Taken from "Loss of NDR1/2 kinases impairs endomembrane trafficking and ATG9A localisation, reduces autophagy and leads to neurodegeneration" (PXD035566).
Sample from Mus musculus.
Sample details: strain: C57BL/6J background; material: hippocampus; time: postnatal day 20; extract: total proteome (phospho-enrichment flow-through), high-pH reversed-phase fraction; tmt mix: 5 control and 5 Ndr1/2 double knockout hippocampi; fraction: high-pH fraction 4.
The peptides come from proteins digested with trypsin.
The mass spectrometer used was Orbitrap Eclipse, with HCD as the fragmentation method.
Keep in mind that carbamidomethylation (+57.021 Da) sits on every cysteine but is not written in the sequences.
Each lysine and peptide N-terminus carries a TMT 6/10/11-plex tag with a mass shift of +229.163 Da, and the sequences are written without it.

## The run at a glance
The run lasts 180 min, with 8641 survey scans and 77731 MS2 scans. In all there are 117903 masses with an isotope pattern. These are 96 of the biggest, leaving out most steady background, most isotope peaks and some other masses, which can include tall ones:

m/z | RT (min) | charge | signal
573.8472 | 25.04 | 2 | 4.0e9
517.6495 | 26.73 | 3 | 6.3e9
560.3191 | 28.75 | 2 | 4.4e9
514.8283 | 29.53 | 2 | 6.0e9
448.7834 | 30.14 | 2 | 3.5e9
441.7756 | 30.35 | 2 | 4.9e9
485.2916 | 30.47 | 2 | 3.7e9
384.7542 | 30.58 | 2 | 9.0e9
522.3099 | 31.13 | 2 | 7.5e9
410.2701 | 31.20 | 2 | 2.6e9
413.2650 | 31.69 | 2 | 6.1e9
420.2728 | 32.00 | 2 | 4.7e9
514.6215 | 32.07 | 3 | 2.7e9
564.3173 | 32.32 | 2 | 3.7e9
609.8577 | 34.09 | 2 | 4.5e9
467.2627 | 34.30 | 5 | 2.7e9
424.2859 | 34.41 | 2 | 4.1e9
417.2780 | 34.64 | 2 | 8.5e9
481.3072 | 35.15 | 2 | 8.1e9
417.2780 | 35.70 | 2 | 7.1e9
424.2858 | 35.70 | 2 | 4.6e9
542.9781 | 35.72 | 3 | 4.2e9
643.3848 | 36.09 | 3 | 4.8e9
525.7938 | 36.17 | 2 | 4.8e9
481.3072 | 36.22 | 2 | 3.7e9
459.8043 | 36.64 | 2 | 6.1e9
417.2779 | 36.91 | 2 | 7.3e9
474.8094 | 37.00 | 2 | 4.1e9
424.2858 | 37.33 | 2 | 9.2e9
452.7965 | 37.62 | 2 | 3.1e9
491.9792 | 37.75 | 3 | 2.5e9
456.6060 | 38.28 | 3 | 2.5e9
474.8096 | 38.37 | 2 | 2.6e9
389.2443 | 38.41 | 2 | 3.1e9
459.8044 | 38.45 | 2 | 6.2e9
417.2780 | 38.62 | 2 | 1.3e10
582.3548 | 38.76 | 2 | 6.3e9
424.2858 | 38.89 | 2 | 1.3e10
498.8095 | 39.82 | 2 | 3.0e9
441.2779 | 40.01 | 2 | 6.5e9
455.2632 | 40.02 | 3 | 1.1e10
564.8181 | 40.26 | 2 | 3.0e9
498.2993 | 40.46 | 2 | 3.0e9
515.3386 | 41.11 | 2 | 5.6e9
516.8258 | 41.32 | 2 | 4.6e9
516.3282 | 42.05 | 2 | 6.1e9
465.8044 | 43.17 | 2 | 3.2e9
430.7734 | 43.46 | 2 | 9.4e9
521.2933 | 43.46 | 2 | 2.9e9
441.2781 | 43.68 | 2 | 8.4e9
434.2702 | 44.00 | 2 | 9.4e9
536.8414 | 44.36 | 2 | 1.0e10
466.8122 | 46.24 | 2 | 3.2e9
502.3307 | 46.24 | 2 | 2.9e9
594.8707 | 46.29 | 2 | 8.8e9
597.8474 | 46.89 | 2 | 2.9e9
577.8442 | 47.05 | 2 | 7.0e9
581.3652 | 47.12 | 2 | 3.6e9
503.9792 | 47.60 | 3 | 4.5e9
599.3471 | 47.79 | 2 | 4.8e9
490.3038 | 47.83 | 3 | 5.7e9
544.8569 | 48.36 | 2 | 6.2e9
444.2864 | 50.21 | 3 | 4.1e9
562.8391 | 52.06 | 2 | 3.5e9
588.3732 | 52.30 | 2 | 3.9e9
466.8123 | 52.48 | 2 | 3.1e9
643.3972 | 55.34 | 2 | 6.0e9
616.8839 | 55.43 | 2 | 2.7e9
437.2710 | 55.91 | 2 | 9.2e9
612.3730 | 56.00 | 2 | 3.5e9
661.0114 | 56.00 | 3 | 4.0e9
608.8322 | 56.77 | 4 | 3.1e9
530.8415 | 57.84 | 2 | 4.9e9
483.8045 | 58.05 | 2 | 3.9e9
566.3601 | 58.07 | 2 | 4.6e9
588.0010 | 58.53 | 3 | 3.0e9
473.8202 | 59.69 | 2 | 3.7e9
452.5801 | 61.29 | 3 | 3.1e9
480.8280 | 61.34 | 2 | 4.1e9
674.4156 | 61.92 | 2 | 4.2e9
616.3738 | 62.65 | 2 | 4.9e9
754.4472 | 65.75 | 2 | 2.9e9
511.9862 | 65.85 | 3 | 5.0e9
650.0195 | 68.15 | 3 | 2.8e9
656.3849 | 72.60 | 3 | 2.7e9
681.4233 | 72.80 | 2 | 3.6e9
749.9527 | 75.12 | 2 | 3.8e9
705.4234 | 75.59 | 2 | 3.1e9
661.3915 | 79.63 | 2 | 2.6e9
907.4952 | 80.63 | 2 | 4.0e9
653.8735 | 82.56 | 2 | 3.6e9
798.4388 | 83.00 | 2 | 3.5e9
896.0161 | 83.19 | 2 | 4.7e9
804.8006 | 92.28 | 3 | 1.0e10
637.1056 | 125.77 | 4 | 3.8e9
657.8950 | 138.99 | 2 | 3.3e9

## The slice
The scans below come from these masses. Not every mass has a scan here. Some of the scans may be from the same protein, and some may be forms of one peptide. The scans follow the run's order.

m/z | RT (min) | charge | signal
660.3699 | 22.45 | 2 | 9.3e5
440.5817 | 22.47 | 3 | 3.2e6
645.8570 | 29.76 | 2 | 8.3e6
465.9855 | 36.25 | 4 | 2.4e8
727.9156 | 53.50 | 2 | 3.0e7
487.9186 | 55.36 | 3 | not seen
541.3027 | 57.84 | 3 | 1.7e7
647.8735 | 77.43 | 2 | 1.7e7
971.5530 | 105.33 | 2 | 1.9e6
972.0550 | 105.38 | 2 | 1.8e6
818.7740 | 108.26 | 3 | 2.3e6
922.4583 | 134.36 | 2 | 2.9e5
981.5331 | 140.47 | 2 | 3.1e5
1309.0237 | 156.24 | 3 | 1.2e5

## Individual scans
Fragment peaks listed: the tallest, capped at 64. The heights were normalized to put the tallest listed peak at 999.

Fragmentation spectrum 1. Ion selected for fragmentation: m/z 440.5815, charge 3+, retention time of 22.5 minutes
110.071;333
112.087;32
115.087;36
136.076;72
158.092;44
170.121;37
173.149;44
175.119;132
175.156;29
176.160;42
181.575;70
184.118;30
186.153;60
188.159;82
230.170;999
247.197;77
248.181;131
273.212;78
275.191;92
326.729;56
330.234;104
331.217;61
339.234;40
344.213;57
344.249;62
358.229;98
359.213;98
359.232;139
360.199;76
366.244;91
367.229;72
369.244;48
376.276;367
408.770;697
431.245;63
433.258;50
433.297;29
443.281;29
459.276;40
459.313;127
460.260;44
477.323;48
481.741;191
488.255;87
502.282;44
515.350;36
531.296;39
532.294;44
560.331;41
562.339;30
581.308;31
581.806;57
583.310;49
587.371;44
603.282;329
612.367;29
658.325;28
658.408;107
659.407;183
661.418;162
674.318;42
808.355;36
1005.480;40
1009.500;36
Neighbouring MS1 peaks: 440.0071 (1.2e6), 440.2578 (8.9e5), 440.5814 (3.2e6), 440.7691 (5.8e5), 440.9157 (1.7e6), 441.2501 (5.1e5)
Fragment annotation: 376.276 = y1, 359.232 = y4^2, 359.213 = b1, 488.255 = b2, 603.282 = b3, 674.318 = b4, 515.350 = y2-NH3, 331.217 = a1, 460.260 = a2, 112.087 = imm. R-NH3, 230.170 = intact tag
Peptide matches:
1. EEDANRK: fairly high

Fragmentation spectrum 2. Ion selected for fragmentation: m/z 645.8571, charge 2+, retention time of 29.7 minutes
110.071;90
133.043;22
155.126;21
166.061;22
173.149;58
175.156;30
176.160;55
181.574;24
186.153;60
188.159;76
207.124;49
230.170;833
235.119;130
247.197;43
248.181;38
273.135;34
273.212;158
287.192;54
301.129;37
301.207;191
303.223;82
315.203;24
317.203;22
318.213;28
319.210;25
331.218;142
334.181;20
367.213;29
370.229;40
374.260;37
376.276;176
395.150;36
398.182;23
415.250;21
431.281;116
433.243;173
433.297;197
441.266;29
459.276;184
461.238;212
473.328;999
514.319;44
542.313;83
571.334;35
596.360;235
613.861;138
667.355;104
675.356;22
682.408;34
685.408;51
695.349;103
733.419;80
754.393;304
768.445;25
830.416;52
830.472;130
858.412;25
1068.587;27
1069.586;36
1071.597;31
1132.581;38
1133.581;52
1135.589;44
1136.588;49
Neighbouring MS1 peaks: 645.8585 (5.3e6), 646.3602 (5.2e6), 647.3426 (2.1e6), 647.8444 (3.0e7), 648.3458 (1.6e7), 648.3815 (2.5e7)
Fragment annotation: 376.276 = y1, 433.297 = y2, 596.360 = y3, 733.419 = y4, 367.213 = y4^2, 830.472 = y5, 301.207 = b1, 461.238 = b2, 695.349 = b4, 858.412 = b5, 273.212 = a1, 433.243 = a2, 667.355 = a4, 830.416 = a5, 395.150 = internal-CPH, 398.182 = internal-PHY, 110.071 = imm. H, 133.043 = imm. C(cam), 230.170 = intact tag
Peptide matches:
1. ACPHYGK: high

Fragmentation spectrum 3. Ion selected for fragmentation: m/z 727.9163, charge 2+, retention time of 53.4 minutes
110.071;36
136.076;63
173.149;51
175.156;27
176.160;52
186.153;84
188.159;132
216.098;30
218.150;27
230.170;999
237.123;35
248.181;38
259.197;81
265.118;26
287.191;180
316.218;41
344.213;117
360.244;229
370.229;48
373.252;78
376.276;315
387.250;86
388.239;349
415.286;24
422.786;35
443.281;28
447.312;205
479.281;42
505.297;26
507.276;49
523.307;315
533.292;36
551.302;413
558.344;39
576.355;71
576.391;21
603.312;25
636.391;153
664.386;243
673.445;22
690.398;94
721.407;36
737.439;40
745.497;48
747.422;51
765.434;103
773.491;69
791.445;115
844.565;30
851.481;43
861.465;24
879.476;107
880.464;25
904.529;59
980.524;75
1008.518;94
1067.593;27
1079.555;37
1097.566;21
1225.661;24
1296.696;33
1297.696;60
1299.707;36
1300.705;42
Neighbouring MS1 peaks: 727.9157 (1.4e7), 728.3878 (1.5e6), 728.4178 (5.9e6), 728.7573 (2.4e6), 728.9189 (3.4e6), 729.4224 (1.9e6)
Fragment annotation: 376.276 = y1, 447.312 = y2, 576.355 = y3, 690.398 = y4, 791.445 = y5, 904.529 = y6, 1067.593 = y7, 287.191 = b1, 388.239 = b2, 551.302 = b3, 664.386 = b4, 765.434 = b5, 879.476 = b6, 1008.518 = b7, 1079.555 = b8, 558.344 = y3-H2O, 370.229 = b2-H2O, 533.292 = b3-H2O, 747.422 = b5-H2O, 861.465 = b6-H2O, 259.197 = a1, 360.244 = a2, 523.307 = a3, 636.391 = a4, 737.439 = a5, 851.481 = a6, 980.524 = a7, 216.098 = internal-TN, 237.123 = internal-TY-CO, 265.118 = internal-TY, 136.076 = imm. Y, 230.170 = intact tag
Peptide matches:
1. GTYLTNEAK: high

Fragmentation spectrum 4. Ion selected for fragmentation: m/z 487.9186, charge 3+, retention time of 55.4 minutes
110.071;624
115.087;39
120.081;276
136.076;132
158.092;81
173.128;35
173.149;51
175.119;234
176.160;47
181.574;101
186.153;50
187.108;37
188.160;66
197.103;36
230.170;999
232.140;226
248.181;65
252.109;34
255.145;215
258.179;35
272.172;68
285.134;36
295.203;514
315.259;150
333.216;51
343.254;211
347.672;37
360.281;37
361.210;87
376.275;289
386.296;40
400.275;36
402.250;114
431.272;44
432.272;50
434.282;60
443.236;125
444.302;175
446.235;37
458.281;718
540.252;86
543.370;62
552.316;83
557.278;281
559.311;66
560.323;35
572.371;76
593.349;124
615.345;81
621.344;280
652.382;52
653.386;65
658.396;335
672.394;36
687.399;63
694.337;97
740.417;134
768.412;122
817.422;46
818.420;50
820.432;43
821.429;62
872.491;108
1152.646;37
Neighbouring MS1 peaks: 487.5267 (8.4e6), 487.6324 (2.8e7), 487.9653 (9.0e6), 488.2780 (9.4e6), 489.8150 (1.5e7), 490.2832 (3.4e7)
Fragment annotation: 175.119 = y1, 272.172 = y2, 443.236 = y4, 557.278 = y5, 694.337 = y6, 347.672 = y6^2, 343.254 = b1, 458.281 = b2, 621.344 = b3, 768.412 = b4, 158.092 = y1-NH3, 255.145 = y2-NH3, 540.252 = y5-NH3, 315.259 = a1, 593.349 = a3, 740.417 = a4, 252.109 = internal-HN, 285.134 = internal-FH, 110.071 = imm. H, 120.081 = imm. F, 136.076 = imm. Y, 230.170 = intact tag
Peptide matches:
1. LDYFHNGNPR: high

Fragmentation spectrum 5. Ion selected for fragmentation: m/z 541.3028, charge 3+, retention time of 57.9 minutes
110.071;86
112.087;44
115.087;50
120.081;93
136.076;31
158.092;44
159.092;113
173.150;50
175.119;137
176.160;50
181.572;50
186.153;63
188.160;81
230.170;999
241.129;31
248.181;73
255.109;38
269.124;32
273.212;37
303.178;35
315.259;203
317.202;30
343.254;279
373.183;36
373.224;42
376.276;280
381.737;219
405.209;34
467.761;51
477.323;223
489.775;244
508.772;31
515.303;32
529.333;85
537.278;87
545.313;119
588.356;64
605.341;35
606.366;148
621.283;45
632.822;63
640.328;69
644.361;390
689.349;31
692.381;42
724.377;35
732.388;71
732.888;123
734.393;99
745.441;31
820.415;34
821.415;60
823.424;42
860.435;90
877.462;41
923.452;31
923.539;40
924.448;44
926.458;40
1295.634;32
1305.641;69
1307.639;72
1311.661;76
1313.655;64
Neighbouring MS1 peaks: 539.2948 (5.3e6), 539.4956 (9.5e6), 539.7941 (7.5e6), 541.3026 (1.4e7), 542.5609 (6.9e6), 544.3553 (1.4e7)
Fragment annotation: 376.276 = y1, 477.323 = y2, 606.366 = y3, 381.737 = y4^2, 489.775 = y6^2, 640.328 = y8^2, 343.254 = b1, 529.333 = b2, 644.361 = b3, 860.435 = b5, 508.772 = b6^2, 588.356 = y3-H2O, 745.441 = y4-NH3, 373.224 = y4-NH3^2, 315.259 = a1, 373.183 = internal-TDR, 112.087 = imm. R-NH3, 159.092 = imm. W, 230.170 = intact tag
Peptide matches:
1. IWDTDRETK: high

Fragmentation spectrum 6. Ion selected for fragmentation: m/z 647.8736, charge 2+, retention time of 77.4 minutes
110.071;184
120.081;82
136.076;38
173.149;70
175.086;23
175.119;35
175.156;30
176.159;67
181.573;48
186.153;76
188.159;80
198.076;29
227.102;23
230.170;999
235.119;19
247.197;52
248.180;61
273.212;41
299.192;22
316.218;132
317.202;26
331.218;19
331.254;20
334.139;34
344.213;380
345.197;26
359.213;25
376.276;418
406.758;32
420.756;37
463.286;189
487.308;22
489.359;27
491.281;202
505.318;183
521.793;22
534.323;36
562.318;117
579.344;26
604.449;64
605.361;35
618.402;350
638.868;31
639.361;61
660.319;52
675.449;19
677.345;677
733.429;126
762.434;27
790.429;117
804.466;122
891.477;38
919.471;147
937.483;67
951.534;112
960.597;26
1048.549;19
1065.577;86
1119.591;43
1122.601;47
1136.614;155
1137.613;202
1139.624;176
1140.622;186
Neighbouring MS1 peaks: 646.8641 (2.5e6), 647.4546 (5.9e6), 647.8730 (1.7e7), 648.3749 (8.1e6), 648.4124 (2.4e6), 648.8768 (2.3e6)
Fragment annotation: 376.276 = y1, 505.318 = y2, 618.402 = y3, 733.429 = y4, 804.466 = y5, 951.534 = y6, 344.213 = b1, 491.281 = b2, 562.318 = b3, 677.345 = b4, 790.429 = b5, 919.471 = b6, 487.308 = y2-H2O, 660.319 = b4-NH3, 316.218 = a1, 463.286 = a2, 534.323 = a3, 762.434 = a5, 891.477 = a6, 638.868 = prec-H2O^2, 639.361 = prec-NH3^2, 334.139 = internal-FAD, 120.081 = imm. F, 230.170 = intact tag
Peptide matches:
1. NFADLEK: high

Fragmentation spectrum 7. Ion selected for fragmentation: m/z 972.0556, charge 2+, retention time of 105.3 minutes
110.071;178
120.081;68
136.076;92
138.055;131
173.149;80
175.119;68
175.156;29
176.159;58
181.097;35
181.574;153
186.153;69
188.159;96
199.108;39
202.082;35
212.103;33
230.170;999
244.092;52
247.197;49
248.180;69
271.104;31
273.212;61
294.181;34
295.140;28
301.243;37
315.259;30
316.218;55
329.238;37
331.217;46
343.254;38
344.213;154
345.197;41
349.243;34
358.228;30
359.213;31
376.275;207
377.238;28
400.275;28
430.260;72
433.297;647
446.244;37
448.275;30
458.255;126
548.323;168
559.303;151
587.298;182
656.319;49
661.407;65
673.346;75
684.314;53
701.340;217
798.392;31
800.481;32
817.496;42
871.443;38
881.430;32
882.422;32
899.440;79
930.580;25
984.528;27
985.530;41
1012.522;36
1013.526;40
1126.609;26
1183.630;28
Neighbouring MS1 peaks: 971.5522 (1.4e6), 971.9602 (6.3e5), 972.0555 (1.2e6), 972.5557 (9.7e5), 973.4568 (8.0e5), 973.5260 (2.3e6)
Fragment annotation: 376.275 = y1, 433.297 = y2, 548.323 = y3, 661.407 = y4, 817.496 = y6, 930.580 = y7, 344.213 = b1, 458.255 = b2, 587.298 = b3, 701.340 = b4, 798.392 = b5, 899.440 = b6, 1012.522 = b7, 684.314 = b4-NH3, 881.430 = b6-H2O, 882.422 = b6-NH3, 316.218 = a1, 430.260 = a2, 559.303 = a3, 673.346 = a4, 871.443 = a6, 984.528 = a7, 181.097 = internal-PT-H2O, 199.108 = internal-PT, 212.103 = internal-NP, 244.092 = internal-NE, 230.170 = intact tag, 985.530 = a7+i, 1013.526 = b7+i
Peptide matches:
1. NNENPTLLGVLN(deam)GK picked at isotope +1: fairly high

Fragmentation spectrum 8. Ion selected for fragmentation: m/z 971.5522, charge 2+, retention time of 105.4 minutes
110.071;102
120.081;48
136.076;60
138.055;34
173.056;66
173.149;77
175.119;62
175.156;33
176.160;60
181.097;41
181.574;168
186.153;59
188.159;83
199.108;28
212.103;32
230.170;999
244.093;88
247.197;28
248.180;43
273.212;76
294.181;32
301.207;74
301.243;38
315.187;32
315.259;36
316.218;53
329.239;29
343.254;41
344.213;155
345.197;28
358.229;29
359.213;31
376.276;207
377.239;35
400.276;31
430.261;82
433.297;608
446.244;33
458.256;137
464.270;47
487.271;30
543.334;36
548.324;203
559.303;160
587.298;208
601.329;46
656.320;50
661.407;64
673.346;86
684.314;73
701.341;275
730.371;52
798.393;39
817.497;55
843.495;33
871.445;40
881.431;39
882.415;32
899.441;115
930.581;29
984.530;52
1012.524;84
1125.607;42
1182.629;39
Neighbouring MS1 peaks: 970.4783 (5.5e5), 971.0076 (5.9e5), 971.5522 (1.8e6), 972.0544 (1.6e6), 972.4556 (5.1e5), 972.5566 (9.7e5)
Fragment annotation: 376.276 = y1, 433.297 = y2, 548.324 = y3, 661.407 = y4, 817.497 = y6, 930.581 = y7, 344.213 = b1, 458.256 = b2, 587.298 = b3, 701.341 = b4, 798.393 = b5, 899.441 = b6, 1012.524 = b7, 1125.607 = b8, 1182.629 = b9, 684.314 = b4-NH3, 881.431 = b6-H2O, 882.415 = b6-NH3, 316.218 = a1, 430.261 = a2, 559.303 = a3, 673.346 = a4, 871.445 = a6, 984.530 = a7, 173.056 = internal-N(deam)G, 181.097 = internal-PT-H2O, 199.108 = internal-PT, 212.103 = internal-NP, 244.093 = internal-NE, 230.170 = intact tag
Peptide matches:
1. NNENPTLLGVLN(deam)GK: high

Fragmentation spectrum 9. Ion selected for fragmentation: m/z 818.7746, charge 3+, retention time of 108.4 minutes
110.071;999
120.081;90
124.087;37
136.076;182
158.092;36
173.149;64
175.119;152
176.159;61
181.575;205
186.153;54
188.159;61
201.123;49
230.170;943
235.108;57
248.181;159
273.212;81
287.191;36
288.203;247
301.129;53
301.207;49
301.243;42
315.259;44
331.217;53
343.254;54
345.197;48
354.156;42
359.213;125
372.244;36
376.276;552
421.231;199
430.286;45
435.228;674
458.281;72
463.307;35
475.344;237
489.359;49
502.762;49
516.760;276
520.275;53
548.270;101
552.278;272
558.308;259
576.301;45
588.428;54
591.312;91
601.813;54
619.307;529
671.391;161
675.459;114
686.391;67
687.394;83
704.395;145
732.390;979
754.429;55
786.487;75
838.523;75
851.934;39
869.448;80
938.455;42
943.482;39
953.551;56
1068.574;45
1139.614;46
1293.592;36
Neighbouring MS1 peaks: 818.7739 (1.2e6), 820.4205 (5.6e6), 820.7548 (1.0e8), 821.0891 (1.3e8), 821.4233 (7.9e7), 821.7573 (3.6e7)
Fragment annotation: 376.276 = y1, 475.344 = y2, 588.428 = y3, 675.459 = y4, 838.523 = y5, 953.551 = y6, 1068.574 = y7, 1139.614 = y8, 287.191 = b1, 548.270 = b3, 619.307 = b4, 732.390 = b5, 869.448 = b6, 435.228 = b6^2, 516.760 = b7^2, 552.278 = b8^2, 601.813 = b9^2, 520.275 = a3, 591.312 = a4, 704.395 = a5, 201.123 = internal-SI, 235.108 = internal-YA, 301.129 = internal-HY, 110.071 = imm. H, 136.076 = imm. Y, 230.170 = intact tag
Peptide matches:
1. GCTALHYAVLADDYSIVK: high

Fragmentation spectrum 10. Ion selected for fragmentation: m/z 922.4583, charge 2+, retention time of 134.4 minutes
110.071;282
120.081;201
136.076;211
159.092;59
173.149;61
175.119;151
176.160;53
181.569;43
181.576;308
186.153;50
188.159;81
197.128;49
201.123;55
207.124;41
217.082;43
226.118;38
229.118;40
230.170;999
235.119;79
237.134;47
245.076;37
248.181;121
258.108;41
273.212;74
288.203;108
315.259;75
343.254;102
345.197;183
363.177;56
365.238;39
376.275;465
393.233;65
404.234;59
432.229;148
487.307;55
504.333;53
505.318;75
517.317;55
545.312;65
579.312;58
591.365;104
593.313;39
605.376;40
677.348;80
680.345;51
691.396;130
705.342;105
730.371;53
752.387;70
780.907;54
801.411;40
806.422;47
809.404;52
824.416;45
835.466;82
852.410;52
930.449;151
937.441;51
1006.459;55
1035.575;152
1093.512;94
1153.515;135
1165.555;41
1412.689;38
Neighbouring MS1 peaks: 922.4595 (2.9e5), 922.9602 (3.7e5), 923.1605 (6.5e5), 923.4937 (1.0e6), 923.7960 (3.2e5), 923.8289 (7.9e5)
Fragment annotation: 376.275 = y1, 505.318 = y2, 691.396 = y3, 806.422 = y4, 1412.689 = y8, 345.197 = b1, 432.229 = b2, 545.312 = b3, 705.342 = b4, 852.410 = b5, 1153.515 = b7, 487.307 = y2-H2O, 404.234 = a2, 517.317 = a3, 677.348 = a4, 824.416 = a5, 120.081 = imm. F, 159.092 = imm. W, 230.170 = intact tag
Peptide matches:
1. DSICFWDWEK: high
Further peaks fit a co-eluting peptide: HNGVDGLIPHQYIVVQDMDDAFSDSLSQK, 4+, precursor 922.47. Ions: 504.333 = y2, 591.365 = y3, 752.387 = b5, 809.404 = b6, 1035.575 = b8

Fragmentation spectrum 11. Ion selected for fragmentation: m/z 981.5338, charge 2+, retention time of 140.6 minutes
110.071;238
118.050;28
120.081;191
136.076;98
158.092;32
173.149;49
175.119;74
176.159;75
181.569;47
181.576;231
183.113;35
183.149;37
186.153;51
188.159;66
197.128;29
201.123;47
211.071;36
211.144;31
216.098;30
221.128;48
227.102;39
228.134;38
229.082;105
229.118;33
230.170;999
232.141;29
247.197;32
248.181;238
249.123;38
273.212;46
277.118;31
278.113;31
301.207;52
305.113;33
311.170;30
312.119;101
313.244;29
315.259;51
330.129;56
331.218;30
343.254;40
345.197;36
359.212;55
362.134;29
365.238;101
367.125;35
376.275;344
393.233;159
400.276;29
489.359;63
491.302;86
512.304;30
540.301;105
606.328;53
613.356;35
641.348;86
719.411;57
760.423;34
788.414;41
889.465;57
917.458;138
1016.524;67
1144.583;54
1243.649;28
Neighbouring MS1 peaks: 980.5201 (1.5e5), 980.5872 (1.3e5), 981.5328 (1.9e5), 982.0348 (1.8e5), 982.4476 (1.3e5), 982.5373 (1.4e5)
Fragment annotation: 376.275 = y1, 491.302 = y2, 606.328 = y3, 719.411 = y4, 393.233 = b1, 540.301 = b2, 641.348 = b3, 788.414 = b4, 917.458 = b5, 1016.524 = b6, 1144.583 = b7, 1243.649 = b8, 365.238 = a1, 512.304 = a2, 613.356 = a3, 760.423 = a4, 889.465 = a5, 120.081 = imm. F, 136.076 = imm. Y, 230.170 = intact tag
Peptide matches:
1. YFTFEVQVLDDK: high

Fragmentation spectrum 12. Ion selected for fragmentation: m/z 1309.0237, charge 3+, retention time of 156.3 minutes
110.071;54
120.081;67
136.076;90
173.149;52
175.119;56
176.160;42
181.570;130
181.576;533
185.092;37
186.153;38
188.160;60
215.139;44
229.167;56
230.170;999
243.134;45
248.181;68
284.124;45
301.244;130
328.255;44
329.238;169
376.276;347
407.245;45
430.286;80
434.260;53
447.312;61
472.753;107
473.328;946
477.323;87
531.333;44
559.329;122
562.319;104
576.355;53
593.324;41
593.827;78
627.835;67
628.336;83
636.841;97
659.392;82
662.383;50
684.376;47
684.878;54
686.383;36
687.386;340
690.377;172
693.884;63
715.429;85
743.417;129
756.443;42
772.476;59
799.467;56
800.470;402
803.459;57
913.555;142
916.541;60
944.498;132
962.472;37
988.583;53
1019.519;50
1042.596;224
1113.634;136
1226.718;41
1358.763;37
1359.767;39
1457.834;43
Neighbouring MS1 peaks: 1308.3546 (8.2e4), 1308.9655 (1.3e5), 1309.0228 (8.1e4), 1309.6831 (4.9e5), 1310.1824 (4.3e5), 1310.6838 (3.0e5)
Fragment annotation: 376.276 = y1, 473.328 = y2, 659.392 = y4, 756.443 = y5, 715.429 = b4, 944.498 = b6, 472.753 = b6^2, 593.324 = b8^2, 636.841 = b9^2, 627.835 = b9-H2O^2, 684.376 = b10-H2O^2, 284.124 = internal-PAD, 136.076 = imm. Y, 230.170 = intact tag, 593.827 = b8^2+i, 628.336 = b9-H2O^2+i, 684.878 = b10-H2O^2+i
Peptide matches:
1. RITDNDIQSLVLEIEGTNVSTTYITCPADPK picked at isotope +3: fairly high

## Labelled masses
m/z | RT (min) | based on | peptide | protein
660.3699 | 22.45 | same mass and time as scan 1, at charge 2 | EEDANRK | Cadm2
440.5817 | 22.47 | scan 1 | EEDANRK | Cadm2
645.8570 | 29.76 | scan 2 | ACPHYGK | Agpat4
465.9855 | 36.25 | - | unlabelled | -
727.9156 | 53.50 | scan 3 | GTYLTNEAK | Cadm2
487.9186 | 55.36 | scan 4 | LDYFHNGNPR | Rptor
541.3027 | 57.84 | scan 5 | IWDTDRETK | Rptor
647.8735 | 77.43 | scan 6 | NFADLEK | Rptor
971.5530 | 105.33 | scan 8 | NNENPTLLGVLN(deam)GK | Agpat4
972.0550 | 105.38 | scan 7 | NNENPTLLGVLN(deam)GK picked at isotope +1 | Agpat4
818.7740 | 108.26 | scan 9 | GCTALHYAVLADDYSIVK | Clpb
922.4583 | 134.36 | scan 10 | DSICFWDWEK | Rptor
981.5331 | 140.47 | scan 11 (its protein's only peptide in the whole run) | YFTFEVQVLDDK | Cfap20 (rests on one peptide)
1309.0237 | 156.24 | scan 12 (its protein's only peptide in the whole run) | RITDNDIQSLVLEIEGTNVSTTYITCPADPK picked at isotope +3 | Cfap20 (rests on one peptide)

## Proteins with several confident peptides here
- Scans 1 and 3: 2 peptides of Cell adhesion molecule 2 (Cadm2, Q8BLQ9). These scans cover residues 174-180 and 397-405 of its 435 residues.
- Scans 2, 7 and 8: 2 peptides of 1-acyl-sn-glycerol-3-phosphate acyltransferase delta (Agpat4, Q8K4X7). These scans cover residues 81-87 and 234-247 of its 378 residues.
- Scans 4, 5, 6 and 10: 4 peptides of Regulatory-associated protein of mTOR (Rptor, Q8K4Q0). These scans cover residues 1044-1053, 1057-1066, 1098-1104 and 1149-1157 of its 1335 residues.
- Scans 11 and 12: 2 peptides of Cilia- and flagella-associated protein 20 (Cfap20, Q8BTU1). These scans cover residues 36-66 and 86-97 of its 193 residues.